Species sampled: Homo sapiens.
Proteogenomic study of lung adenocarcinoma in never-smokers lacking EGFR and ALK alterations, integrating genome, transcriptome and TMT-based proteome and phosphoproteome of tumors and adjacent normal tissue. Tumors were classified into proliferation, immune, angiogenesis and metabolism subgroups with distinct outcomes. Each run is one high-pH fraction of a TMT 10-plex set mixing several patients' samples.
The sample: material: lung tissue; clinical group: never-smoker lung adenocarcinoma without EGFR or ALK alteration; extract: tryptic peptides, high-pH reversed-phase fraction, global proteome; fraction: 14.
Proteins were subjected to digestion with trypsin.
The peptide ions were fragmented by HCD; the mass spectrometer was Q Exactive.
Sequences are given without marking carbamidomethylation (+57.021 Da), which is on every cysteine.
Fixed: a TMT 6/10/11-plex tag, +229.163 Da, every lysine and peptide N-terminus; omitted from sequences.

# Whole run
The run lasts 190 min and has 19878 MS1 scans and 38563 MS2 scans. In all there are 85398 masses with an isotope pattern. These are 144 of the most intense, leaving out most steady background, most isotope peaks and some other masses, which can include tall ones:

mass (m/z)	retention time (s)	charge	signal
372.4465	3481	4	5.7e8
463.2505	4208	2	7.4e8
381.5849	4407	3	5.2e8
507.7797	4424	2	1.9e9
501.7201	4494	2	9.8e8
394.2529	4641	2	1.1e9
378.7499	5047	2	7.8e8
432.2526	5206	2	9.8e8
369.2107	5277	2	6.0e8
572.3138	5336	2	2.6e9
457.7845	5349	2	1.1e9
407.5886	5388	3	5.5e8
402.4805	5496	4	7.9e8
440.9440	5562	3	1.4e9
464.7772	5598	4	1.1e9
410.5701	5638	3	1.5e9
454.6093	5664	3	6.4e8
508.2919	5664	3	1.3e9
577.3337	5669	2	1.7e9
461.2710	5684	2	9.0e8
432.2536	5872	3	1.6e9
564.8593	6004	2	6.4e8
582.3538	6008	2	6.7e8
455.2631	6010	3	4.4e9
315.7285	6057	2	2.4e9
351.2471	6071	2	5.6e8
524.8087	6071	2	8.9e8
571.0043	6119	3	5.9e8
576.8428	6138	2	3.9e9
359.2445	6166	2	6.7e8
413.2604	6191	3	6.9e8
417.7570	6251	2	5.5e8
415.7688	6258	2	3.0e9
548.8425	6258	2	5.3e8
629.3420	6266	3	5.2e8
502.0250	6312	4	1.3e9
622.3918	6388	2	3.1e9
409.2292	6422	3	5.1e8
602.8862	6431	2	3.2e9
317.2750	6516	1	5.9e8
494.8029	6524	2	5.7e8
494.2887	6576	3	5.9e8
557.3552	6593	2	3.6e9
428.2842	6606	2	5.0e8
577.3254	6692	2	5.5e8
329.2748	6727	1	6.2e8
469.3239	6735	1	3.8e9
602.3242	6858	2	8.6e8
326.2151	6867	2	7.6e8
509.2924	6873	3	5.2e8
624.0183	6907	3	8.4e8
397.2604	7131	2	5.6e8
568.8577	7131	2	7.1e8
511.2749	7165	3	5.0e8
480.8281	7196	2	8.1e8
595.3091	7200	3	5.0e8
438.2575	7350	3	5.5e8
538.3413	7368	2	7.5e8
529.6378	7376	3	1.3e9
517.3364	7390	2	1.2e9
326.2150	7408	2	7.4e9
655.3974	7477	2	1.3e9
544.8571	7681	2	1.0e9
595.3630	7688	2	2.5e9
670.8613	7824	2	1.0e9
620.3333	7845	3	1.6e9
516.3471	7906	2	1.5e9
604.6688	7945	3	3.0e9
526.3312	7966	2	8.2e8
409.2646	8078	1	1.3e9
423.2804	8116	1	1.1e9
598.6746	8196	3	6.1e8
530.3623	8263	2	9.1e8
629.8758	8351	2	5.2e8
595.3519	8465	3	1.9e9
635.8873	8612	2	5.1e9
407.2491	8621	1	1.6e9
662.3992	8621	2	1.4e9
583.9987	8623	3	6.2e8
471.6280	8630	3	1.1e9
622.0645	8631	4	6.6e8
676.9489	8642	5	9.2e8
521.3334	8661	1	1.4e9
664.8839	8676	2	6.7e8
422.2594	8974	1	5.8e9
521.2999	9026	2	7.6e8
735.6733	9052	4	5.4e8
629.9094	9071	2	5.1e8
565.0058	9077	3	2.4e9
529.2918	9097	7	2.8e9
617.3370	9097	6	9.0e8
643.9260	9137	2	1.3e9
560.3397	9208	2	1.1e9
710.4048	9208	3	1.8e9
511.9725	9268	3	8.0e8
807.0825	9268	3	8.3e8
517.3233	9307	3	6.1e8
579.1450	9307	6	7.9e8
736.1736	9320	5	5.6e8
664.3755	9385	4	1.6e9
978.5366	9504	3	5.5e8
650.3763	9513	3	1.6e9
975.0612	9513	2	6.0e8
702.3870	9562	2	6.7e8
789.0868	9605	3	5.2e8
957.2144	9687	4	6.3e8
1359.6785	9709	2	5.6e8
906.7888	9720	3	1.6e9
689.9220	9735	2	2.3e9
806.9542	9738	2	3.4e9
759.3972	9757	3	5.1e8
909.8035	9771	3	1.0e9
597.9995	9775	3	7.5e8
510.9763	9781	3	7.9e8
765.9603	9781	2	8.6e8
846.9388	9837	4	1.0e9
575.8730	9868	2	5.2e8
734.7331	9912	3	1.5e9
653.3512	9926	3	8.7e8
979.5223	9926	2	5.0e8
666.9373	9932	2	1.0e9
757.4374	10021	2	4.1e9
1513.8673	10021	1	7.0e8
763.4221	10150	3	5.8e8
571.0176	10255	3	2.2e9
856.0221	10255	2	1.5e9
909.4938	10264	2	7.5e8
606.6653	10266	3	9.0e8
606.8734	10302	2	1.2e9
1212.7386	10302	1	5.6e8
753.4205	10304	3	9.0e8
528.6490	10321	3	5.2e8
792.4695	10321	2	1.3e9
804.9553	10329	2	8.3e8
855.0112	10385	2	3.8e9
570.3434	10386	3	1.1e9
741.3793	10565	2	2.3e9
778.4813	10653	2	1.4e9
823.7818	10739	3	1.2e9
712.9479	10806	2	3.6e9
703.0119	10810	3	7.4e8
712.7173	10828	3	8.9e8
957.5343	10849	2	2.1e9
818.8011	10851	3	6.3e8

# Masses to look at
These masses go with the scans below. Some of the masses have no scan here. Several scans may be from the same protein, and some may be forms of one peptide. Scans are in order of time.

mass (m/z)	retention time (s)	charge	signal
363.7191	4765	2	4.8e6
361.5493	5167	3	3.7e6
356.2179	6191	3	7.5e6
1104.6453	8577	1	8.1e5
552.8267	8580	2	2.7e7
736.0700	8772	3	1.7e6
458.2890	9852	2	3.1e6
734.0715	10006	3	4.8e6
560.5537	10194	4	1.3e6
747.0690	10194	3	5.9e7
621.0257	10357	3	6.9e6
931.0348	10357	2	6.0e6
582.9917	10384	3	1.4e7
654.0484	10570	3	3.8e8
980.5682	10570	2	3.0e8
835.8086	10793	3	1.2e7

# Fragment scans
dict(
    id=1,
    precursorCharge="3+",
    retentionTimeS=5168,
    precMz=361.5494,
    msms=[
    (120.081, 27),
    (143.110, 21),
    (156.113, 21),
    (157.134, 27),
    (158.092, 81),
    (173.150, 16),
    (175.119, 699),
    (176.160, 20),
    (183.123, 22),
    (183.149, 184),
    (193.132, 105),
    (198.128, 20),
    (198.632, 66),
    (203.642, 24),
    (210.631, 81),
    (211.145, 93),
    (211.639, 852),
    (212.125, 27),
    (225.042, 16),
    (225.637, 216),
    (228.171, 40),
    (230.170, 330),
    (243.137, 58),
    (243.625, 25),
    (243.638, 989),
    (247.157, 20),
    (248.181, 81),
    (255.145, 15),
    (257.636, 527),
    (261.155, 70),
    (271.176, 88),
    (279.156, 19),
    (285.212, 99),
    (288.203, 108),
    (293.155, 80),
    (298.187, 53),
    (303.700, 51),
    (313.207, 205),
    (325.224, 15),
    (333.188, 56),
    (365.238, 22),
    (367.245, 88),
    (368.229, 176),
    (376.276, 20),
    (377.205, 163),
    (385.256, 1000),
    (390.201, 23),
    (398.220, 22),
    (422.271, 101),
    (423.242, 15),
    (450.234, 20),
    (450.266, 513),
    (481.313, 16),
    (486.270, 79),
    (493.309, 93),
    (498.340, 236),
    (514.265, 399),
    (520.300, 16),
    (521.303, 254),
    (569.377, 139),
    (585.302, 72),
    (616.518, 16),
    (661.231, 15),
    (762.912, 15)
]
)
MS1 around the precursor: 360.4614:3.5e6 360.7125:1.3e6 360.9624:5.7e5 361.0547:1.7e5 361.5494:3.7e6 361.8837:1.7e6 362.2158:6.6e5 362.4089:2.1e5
Ions assigned:
- 158.092: y1-17
- 175.119: y1
- 183.149: IP-28 internal
- 193.132: y3^2
- 211.145: IP internal
- 230.170: whole tag
- 257.636: b2^2
- 271.176: y2-17
- 288.203: y2
- 293.155: b3^2
- 367.245: y3-18
- 368.229: y3-17
- 377.205: b1
- 385.256: y3
- 398.220: b5^2
- 450.266: b2-64
- 481.313: y4-17
- 486.270: a2
- 498.340: y4
- 514.265: b2
- 521.303: b3-64
- 569.377: y5
- 585.302: b3
Proposed sequence: M(+15.99)HAIPLR
P(correct): 99%

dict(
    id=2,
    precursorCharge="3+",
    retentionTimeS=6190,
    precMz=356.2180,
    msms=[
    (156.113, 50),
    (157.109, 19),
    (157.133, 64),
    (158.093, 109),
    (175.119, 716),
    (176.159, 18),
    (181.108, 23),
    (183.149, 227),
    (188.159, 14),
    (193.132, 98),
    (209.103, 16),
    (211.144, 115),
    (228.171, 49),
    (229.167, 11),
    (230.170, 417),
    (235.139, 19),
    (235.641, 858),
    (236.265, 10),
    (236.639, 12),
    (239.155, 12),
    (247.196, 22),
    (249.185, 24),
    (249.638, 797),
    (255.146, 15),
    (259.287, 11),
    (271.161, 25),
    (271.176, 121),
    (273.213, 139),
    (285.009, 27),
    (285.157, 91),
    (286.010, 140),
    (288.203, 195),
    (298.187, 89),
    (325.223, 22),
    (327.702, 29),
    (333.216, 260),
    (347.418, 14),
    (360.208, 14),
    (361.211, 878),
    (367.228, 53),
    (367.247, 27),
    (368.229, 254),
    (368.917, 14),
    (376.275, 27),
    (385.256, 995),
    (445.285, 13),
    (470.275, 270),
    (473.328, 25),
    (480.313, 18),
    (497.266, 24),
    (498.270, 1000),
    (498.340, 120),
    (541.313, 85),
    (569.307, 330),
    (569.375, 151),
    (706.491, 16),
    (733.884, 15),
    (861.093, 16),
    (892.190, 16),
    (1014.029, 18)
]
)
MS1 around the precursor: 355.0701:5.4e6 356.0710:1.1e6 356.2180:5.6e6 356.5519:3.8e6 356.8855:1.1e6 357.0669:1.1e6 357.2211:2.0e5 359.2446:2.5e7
Relative to scan 1, the neutral mass is about 15.99 Da lighter. The peaks in common include scan 1's y1, y2, y3, y3^2, y4 and y5. Shifted by that mass, divided by the ion's charge: scan 1's b1 to 361.211, b2 to 498.270, b2^2 to 249.638, b3 to 569.307, b3^2 to 285.157.
Ions assigned:
- 157.109: y1-18
- 158.093: y1-17
- 175.119: y1
- 181.108: HA-28 internal
- 183.149: IP-28 internal
- 193.132: y3^2
- 209.103: HA internal
- 211.144: IP internal
- 230.170: whole tag
- 249.638: b2^2
- 271.176: y2-17
- 285.157: b3^2
- 288.203: y2
- 333.216: a1
- 361.211: b1
- 367.247: y3-18
- 368.229: y3-17
- 385.256: y3
- 470.275: a2
- 498.270: b2
- 498.340: y4
- 541.313: a3
- 569.307: b3
- 569.375: y5
Proposed sequence: MHAIPLR
P(correct): 99%

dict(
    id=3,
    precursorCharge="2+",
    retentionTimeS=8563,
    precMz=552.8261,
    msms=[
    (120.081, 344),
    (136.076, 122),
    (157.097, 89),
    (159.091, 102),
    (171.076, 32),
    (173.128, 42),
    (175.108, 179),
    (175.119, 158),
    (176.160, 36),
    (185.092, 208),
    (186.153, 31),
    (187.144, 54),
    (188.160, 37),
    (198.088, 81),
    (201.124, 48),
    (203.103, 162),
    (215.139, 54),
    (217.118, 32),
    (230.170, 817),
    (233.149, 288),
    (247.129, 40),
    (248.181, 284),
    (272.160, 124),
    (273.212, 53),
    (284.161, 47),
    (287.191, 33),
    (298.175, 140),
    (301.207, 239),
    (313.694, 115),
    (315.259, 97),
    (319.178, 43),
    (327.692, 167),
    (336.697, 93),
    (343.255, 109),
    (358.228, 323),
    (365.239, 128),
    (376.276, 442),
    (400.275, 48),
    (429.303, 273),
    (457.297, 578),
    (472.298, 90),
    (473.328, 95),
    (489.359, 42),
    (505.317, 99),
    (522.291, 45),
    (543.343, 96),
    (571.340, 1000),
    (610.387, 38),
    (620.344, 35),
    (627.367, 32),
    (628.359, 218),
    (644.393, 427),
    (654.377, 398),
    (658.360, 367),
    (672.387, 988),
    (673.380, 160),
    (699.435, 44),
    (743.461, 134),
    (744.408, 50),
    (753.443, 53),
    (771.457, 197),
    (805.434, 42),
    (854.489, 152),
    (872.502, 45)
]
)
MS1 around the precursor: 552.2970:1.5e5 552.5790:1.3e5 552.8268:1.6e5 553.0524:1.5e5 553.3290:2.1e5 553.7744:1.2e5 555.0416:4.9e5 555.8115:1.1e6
Ions assigned:
- 157.097: GV internal
- 173.128: TV-28 internal
- 175.108: TT-28 internal
- 185.092: TT-18 internal
- 201.124: TV internal
- 203.103: TT internal
- 215.139: y2-18
- 230.170: whole tag
- 233.149: y2
- 273.212: a1
- 301.207: b1
- 358.228: b2
- 429.303: a3
- 457.297: b3
- 543.343: a4
- 571.340: b4
- 644.393: a5
- 654.377: b5-18
- 672.387: b5
- 743.461: a6
- 753.443: b6-18
- 771.457: b6
- 854.489: b7-18
- 872.502: b7
Proposed sequence: AGVNTVTTL
P(correct): 99%

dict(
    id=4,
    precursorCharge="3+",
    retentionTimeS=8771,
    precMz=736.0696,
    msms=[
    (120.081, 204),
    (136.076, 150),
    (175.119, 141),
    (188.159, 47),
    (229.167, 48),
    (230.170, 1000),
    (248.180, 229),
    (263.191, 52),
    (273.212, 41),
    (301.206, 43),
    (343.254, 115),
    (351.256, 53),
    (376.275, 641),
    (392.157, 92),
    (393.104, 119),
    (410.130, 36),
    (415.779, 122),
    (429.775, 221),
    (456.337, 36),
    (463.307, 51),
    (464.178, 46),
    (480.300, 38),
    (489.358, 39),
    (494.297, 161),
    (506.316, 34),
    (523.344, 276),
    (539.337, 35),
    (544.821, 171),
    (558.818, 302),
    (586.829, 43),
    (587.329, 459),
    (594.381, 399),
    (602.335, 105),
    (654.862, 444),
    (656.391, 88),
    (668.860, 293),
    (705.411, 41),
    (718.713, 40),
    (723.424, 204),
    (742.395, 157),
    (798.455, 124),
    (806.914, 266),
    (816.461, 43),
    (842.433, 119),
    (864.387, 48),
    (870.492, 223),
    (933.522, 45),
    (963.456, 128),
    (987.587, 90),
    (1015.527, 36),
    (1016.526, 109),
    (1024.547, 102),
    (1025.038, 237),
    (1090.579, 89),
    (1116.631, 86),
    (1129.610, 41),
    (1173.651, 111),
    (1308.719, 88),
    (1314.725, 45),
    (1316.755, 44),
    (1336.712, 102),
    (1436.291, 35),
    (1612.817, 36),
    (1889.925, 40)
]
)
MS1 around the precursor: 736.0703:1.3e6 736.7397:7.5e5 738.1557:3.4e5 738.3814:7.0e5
Ions assigned:
- 120.081: imm(F)
- 136.076: imm(Y)
- 230.170: whole tag
- 273.212: a1
- 301.206: b1
- 376.275: y1
- 429.775: b4^2
- 494.297: b5^2
- 506.316: y2-17
- 523.344: y2
- 558.818: b6^2
- 587.329: b7^2
- 594.381: y3
- 668.860: b8^2
- 705.411: y4-18
- 723.424: y4
- 742.395: b9^2
- 806.914: b10^2
- 842.433: b11^2
- 870.492: y5
- 987.587: b5
- 1016.526: y6-17
- 1090.579: y7
- 1116.631: b6
- 1173.651: b7
- 1308.719: a8
- 1336.712: b8
- 1612.817: b10
Proposed sequence: AKAEEEGYFEAFK
P(correct): 99%

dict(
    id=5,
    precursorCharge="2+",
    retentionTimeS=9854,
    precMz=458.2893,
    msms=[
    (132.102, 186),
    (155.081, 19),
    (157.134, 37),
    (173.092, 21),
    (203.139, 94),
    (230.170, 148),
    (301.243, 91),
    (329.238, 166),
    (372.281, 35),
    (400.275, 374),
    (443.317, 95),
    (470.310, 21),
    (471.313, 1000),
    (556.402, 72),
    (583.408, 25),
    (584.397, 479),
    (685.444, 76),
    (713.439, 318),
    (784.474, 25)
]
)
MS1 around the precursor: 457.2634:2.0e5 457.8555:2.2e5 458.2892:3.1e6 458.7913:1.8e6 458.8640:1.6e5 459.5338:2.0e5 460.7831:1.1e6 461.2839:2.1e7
Ions assigned:
- 132.102: y1
- 203.139: y2
- 230.170: whole tag
- 301.243: a1
- 329.238: b1
- 372.281: a2
- 400.275: b2
- 443.317: a3
- 471.313: b3
- 556.402: a4
- 584.397: b4
- 685.444: a5
- 713.439: b5
- 784.474: b6
Proposed sequence: VAAIEAL
P(correct): 99%

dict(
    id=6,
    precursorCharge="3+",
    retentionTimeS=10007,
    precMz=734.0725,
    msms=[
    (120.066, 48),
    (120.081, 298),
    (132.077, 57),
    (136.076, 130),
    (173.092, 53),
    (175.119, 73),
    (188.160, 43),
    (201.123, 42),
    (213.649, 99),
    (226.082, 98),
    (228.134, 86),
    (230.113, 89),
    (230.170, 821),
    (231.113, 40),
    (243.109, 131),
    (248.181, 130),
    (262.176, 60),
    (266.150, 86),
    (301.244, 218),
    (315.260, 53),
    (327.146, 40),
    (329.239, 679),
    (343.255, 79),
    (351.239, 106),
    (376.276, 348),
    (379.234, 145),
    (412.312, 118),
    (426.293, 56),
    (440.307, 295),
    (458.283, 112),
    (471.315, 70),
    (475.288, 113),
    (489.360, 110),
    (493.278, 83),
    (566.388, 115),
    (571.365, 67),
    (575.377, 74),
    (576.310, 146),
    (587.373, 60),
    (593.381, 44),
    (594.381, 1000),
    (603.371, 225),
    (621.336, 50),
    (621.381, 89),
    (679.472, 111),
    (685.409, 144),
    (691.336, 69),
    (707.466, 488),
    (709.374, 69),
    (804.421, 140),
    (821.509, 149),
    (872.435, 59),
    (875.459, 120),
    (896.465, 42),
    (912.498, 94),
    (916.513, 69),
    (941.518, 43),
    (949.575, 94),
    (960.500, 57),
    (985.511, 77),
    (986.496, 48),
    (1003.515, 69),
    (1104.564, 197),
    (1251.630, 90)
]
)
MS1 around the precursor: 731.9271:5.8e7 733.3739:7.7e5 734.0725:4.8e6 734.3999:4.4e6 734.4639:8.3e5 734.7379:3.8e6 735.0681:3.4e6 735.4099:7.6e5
Ions assigned:
- 120.066: y1
- 120.081: imm(F)
- 173.092: y2-18
- 228.134: IN internal
- 230.113: TQ internal
- 230.170: whole tag
- 243.109: NQ internal
- 266.150: PPA internal
- 301.244: a1
- 329.239: b1
- 379.234: PPAI internal
- 426.293: b2
- 493.278: PPAIN internal
- 566.388: a4
- 576.310: y5
- 594.381: b4
- 621.336: PPAINQ internal
- 679.472: a5
- 691.336: y6
- 707.466: b5
- 804.421: y7
- 821.509: b6
- 875.459: y8
- 949.575: b7
- 985.511: y9-18
- 986.496: y9-17
- 1003.515: y9
- 1104.564: y10
- 1251.630: y11
Proposed sequence: VPPAINQFTQALDRQTAT
P(correct): 90%

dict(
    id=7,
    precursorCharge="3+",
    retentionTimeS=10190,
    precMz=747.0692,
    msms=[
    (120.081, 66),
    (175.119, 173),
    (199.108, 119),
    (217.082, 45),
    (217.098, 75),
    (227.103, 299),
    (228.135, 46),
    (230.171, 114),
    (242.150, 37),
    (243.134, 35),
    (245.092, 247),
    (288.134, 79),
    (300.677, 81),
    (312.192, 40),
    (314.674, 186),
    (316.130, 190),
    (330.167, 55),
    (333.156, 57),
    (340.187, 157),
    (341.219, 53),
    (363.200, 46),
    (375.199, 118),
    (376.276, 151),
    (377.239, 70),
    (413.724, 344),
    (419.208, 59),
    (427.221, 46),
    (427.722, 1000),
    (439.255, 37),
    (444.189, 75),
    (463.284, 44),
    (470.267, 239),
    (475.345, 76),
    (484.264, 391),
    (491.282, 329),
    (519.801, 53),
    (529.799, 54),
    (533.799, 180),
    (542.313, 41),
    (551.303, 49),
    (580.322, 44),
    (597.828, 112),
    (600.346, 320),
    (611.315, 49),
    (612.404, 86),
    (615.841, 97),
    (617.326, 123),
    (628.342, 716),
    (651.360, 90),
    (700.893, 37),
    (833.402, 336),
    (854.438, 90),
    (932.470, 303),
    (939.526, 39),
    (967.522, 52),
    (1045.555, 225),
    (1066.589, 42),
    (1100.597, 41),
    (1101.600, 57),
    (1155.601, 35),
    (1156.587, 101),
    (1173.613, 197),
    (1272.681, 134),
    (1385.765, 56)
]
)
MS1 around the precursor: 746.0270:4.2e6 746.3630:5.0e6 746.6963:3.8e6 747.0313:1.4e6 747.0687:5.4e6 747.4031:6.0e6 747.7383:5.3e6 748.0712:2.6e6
Ions assigned:
- 120.081: imm(F)
- 175.119: y1
- 199.108: PE-28 internal
- 217.082: SE internal
- 227.103: PE internal
- 228.135: VQ internal
- 230.171: whole tag
- 242.150: QL internal
- 243.134: EI internal
- 314.674: b3^2
- 330.167: SEL internal
- 340.187: PEI internal
- 341.219: IVQ internal
- 363.200: b4^2
- 375.199: y3
- 377.239: b1
- 419.208: b5-17^2
- 427.722: b5^2
- 439.255: PEIV internal
- 463.284: a2
- 484.264: b6^2
- 491.282: b2
- 533.799: b7^2
- 597.828: b8^2
- 600.346: a3
- 611.315: b3-17
- 617.326: y5
- 628.342: b3
- 833.402: y7
- 854.438: b5
- 932.470: y8
- 939.526: a6
- 967.522: b6
- 1045.555: y9
- 1066.589: b7
- 1155.601: y10-18
- 1156.587: y10-17
- 1173.613: y10
- 1272.681: y11
- 1385.765: y12
Proposed sequence: FNHPEIVQLVSELEAER
P(correct): 99%

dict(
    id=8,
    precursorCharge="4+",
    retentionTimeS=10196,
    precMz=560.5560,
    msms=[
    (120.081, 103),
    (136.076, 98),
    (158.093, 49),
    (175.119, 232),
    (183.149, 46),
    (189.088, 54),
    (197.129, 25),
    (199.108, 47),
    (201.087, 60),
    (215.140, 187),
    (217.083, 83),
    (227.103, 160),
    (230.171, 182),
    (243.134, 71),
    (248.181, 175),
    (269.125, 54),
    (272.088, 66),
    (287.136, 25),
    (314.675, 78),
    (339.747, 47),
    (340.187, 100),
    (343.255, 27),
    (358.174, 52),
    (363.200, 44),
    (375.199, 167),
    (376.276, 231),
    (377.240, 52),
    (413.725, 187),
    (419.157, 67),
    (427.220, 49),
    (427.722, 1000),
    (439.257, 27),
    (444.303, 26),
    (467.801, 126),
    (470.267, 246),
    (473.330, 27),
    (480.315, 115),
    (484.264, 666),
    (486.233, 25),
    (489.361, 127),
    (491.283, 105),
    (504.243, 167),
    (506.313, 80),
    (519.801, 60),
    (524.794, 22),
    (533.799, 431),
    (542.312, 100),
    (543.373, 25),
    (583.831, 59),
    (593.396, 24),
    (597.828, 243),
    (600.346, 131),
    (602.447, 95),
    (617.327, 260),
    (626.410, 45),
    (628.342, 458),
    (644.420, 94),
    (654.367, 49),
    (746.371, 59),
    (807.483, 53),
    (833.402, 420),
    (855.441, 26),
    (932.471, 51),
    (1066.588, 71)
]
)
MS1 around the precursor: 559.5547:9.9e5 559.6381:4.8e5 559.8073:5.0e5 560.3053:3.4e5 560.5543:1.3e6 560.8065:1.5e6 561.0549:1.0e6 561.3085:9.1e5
Same neutral mass as scan 7, in a different charge state and at about the same time. Shared peaks include scan 7's b7, b7^2, b8^2, y1, y3, y5, y7 and y8.
Ions assigned:
- 120.081: imm(F)
- 158.093: y1-17
- 175.119: y1
- 189.088: SE-28 internal
- 199.108: PE-28 internal
- 201.087: EA internal
- 215.140: EI-28 internal
- 217.083: SE internal
- 227.103: PE internal
- 230.171: whole tag
- 243.134: EI internal
- 287.136: y2-17
- 314.675: b3^2
- 340.187: PEI internal
- 358.174: y3-17
- 363.200: b4^2
- 375.199: y3
- 377.240: b1
- 427.722: b5^2
- 439.257: PEIV internal
- 484.264: b6^2
- 486.233: y4-18
- 491.283: b2
- 504.243: y4
- 524.794: b7-18^2
- 533.799: b7^2
- 597.828: b8^2
- 600.346: a3
- 617.327: y5
- 628.342: b3
- 654.367: b9^2
- 746.371: y6
- 833.402: y7
- 932.471: y8
- 1066.588: b7
Proposed sequence: FNHPEIVQLVSELEAER
P(correct): 99%

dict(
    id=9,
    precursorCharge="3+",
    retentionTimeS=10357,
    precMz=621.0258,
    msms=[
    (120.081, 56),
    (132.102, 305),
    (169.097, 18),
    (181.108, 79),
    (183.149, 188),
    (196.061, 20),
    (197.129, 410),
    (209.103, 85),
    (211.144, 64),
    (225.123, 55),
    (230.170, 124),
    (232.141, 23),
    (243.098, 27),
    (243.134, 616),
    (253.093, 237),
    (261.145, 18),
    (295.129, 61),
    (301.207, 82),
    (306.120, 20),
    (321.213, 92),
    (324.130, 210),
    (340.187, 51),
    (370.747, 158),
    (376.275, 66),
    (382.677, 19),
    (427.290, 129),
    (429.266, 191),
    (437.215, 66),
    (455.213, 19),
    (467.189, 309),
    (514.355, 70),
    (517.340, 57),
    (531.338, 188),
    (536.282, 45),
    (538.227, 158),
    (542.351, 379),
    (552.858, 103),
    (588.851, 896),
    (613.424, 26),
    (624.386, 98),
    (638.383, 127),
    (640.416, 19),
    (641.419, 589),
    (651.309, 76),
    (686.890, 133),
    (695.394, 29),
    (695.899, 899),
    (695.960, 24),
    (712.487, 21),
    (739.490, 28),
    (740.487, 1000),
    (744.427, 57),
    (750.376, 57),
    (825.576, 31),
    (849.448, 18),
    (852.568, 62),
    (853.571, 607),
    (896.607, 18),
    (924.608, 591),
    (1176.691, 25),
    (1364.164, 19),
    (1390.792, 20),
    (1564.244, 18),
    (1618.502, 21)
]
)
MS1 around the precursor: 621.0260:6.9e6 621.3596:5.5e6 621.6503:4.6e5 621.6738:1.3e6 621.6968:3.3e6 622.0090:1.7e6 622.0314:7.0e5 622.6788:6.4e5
Ions assigned:
- 132.102: y1
- 181.108: AH-28 internal
- 183.149: PI-28 internal
- 209.103: AH internal
- 211.144: PI internal
- 230.170: whole tag
- 243.134: y2-18
- 253.093: HD internal
- 261.145: y2
- 301.207: b1
- 324.130: AHD internal
- 340.187: PIE internal
- 429.266: b2
- 437.215: IAHD internal
- 455.213: DPIE internal
- 467.189: HDVD internal
- 514.355: a3
- 531.338: b8^2
- 542.351: b3
- 588.851: b9^2
- 613.424: a4
- 624.386: b4-17
- 638.383: b10^2
- 641.419: b4
- 686.890: b11-18^2
- 695.899: b11^2
- 712.487: a5
- 740.487: b5
- 744.427: b12^2
- 825.576: a6
- 853.571: b6
- 924.608: b7
- 1176.691: b9
- 1390.792: b11
Proposed sequence: AQLVVIAHDVDPIEL
P(correct): 99%

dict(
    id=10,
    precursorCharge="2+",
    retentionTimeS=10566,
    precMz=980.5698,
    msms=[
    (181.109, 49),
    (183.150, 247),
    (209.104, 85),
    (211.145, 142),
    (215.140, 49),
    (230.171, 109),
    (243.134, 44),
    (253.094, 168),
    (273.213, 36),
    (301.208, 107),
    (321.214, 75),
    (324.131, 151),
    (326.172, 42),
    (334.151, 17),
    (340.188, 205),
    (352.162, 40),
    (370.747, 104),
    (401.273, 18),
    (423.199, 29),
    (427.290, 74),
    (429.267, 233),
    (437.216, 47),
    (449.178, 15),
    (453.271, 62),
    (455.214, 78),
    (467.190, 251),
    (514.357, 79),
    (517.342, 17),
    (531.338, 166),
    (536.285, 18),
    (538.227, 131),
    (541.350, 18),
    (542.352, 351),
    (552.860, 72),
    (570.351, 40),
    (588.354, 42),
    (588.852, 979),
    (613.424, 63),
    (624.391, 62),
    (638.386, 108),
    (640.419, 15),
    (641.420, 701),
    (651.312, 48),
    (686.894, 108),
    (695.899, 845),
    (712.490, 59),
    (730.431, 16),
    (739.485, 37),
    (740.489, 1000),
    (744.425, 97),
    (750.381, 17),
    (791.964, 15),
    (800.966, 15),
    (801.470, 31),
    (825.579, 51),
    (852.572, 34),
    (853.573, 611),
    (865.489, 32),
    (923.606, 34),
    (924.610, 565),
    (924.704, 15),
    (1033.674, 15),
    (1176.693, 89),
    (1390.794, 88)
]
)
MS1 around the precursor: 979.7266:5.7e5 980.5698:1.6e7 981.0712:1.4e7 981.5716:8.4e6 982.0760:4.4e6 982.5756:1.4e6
Against scan 9, the neutral mass is about 99.07 Da heavier. The peaks in common include scan 9's b7, b8^2, b9, b9^2, b10^2, b11, b11^2 and b12^2.
Ions assigned:
- 181.109: AH-28 internal
- 183.150: PI-28 internal
- 209.104: AH internal
- 211.145: PI internal
- 215.140: IE-28 internal
- 230.171: whole tag
- 243.134: IE internal
- 253.094: HD internal
- 273.213: a1
- 301.208: b1
- 324.131: AHD internal
- 326.172: DPI internal
- 340.188: PIE internal
- 352.162: HDV internal
- 401.273: a2
- 423.199: AHDV internal
- 429.267: b2
- 437.216: IAHD internal
- 453.271: PIEL internal
- 455.214: DPIE internal
- 467.190: HDVD internal
- 514.357: a3
- 531.338: b8^2
- 542.352: b3
- 570.351: y5
- 588.852: b9^2
- 613.424: a4
- 624.391: b4-17
- 638.386: b10^2
- 641.420: b4
- 686.894: b11-18^2
- 695.899: b11^2
- 712.490: a5
- 740.489: b5
- 744.425: b12^2
- 791.964: b13-18^2
- 800.966: b13^2
- 825.579: a6
- 853.573: b6
- 865.489: b14^2
- 924.610: b7
- 1176.693: b9
- 1390.794: b11
Proposed sequence: AQLVVIAHDVDPIELV
P(correct): 99%

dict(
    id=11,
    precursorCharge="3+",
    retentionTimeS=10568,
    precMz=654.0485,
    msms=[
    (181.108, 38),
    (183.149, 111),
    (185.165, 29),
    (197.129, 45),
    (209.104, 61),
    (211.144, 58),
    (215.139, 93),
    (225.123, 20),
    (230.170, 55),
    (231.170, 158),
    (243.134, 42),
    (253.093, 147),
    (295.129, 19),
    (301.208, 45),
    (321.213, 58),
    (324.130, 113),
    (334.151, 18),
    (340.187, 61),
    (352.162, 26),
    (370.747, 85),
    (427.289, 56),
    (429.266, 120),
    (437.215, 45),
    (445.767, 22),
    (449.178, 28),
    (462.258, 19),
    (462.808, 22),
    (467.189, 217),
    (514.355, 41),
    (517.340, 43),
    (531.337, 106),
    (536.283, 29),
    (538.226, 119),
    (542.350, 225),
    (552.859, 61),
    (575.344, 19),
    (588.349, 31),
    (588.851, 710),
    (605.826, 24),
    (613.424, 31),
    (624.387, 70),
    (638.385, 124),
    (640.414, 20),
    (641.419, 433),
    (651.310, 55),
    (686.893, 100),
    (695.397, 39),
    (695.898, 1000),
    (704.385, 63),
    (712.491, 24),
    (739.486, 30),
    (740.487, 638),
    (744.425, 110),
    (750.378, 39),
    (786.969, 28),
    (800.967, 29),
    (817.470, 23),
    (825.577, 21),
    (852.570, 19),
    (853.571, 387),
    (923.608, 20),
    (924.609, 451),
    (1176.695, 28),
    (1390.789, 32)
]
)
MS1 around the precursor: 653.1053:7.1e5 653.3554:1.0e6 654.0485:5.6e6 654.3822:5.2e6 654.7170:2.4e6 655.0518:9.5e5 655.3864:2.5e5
Same neutral mass as scan 10, at another charge and at about the same time. Shared peaks include that scan's b8^2, b9, b9^2, b10^2, b11, b11^2, b12^2 and b13^2.
Ions assigned:
- 181.108: AH-28 internal
- 183.149: PI-28 internal
- 209.104: AH internal
- 211.144: PI internal
- 215.139: IE-28 internal
- 225.123: IE-18 internal
- 230.170: whole tag
- 231.170: y2
- 243.134: IE internal
- 253.093: HD internal
- 301.208: b1
- 324.130: AHD internal
- 340.187: PIE internal
- 352.162: HDV internal
- 429.266: b2
- 437.215: IAHD internal
- 467.189: HDVD internal
- 514.355: a3
- 531.337: b8^2
- 542.350: b3
- 588.851: b9^2
- 613.424: a4
- 624.387: b4-17
- 638.385: b10^2
- 641.419: b4
- 686.893: b11-18^2
- 695.898: b11^2
- 712.491: a5
- 740.487: b5
- 744.425: b12^2
- 800.967: b13^2
- 825.577: a6
- 853.571: b6
- 924.609: b7
- 1176.695: b9
- 1390.789: b11
Proposed sequence: AQLVVIAHDVDPIELV
P(correct): 99%

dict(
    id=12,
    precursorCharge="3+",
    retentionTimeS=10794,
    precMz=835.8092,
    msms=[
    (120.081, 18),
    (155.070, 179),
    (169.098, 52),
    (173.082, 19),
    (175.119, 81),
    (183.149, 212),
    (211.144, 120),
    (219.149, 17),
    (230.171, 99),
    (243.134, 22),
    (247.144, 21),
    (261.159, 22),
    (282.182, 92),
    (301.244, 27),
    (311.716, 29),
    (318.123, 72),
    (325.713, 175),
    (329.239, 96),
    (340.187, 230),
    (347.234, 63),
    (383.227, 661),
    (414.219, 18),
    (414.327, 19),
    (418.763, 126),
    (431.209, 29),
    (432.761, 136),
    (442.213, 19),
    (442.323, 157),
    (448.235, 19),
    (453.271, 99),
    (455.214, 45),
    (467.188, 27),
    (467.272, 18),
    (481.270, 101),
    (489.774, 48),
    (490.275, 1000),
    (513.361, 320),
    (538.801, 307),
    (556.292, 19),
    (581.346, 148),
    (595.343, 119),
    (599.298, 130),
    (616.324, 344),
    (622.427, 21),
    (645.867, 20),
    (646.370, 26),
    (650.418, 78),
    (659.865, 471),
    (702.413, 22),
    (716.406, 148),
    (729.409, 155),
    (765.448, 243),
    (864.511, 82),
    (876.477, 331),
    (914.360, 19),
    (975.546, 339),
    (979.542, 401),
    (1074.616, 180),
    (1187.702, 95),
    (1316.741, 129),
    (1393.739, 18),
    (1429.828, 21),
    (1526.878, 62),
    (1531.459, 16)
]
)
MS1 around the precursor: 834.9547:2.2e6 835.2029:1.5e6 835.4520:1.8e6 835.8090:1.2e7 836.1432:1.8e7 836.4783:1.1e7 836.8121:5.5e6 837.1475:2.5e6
Ions assigned:
- 120.081: imm(F)
- 169.098: PA internal
- 175.119: y1
- 183.149: PI-28 internal
- 211.144: PI internal
- 219.149: VF-28 internal
- 230.171: whole tag
- 243.134: IE internal
- 247.144: VF internal
- 261.159: FL internal
- 282.182: LPA internal
- 301.244: a1
- 318.123: y2-17
- 325.713: b4^2
- 329.239: b1
- 340.187: PIE internal
- 383.227: b5^2
- 414.327: a2
- 431.209: y3-17
- 432.761: b6^2
- 442.213: PALC internal
- 442.323: b2
- 448.235: y3
- 453.271: PIEL internal
- 455.214: DPIE internal
- 467.188: HDVD internal
- 481.270: b7-18^2
- 490.275: b7^2
- 513.361: b3
- 538.801: b8^2
- 595.343: b9^2
- 599.298: y5-17
- 616.324: y5
- 622.427: a4
- 650.418: b4
- 659.865: b10^2
- 716.406: b11^2
- 729.409: y6
- 765.448: b5
- 864.511: b6
- 876.477: y7
- 975.546: y8
- 979.542: b7
- 1074.616: y9
- 1187.702: y10
- 1316.741: y11
- 1429.828: y12
- 1526.878: y13
Proposed sequence: VIAHDVDPIELVVFLPALCR
P(correct): 99%

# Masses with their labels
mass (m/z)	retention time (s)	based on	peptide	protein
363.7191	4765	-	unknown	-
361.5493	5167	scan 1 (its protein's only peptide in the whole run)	M(+15.99)HAIPLR	GNB4 (rests on one peptide)
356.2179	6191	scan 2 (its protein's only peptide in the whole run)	MHAIPLR	GNB4 (rests on one peptide)
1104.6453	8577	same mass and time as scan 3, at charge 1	AGVNTVTTL	RPL7A
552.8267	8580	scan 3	AGVNTVTTL	RPL7A
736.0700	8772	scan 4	AKAEEEGYFEAFK	CDC37L1
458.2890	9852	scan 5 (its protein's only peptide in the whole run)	VAAIEAL	ST13P4 (or a close relative) (rests on one peptide)
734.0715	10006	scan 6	VPPAINQFTQALDRQTAT	RPL7A
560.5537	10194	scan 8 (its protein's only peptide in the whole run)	FNHPEIVQLVSELEAER	HDDC2 (rests on one peptide)
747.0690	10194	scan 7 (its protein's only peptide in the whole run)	FNHPEIVQLVSELEAER	HDDC2 (rests on one peptide)
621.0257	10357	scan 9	AQLVVIAHDVDPIEL	RPL7A
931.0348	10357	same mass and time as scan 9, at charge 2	AQLVVIAHDVDPIEL	RPL7A
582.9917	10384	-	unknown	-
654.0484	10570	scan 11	AQLVVIAHDVDPIELV	RPL7A
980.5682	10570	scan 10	AQLVVIAHDVDPIELV	RPL7A
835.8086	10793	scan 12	VIAHDVDPIELVVFLPALCR	RPL7A

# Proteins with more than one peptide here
- Scans 3, 6, 9, 10, 11 and 12: 5 peptides of Large ribosomal subunit protein eL8 (RPL7A, P62424). These scans cover residues 76-93, 138-146 and 152-175 of its 266 residues.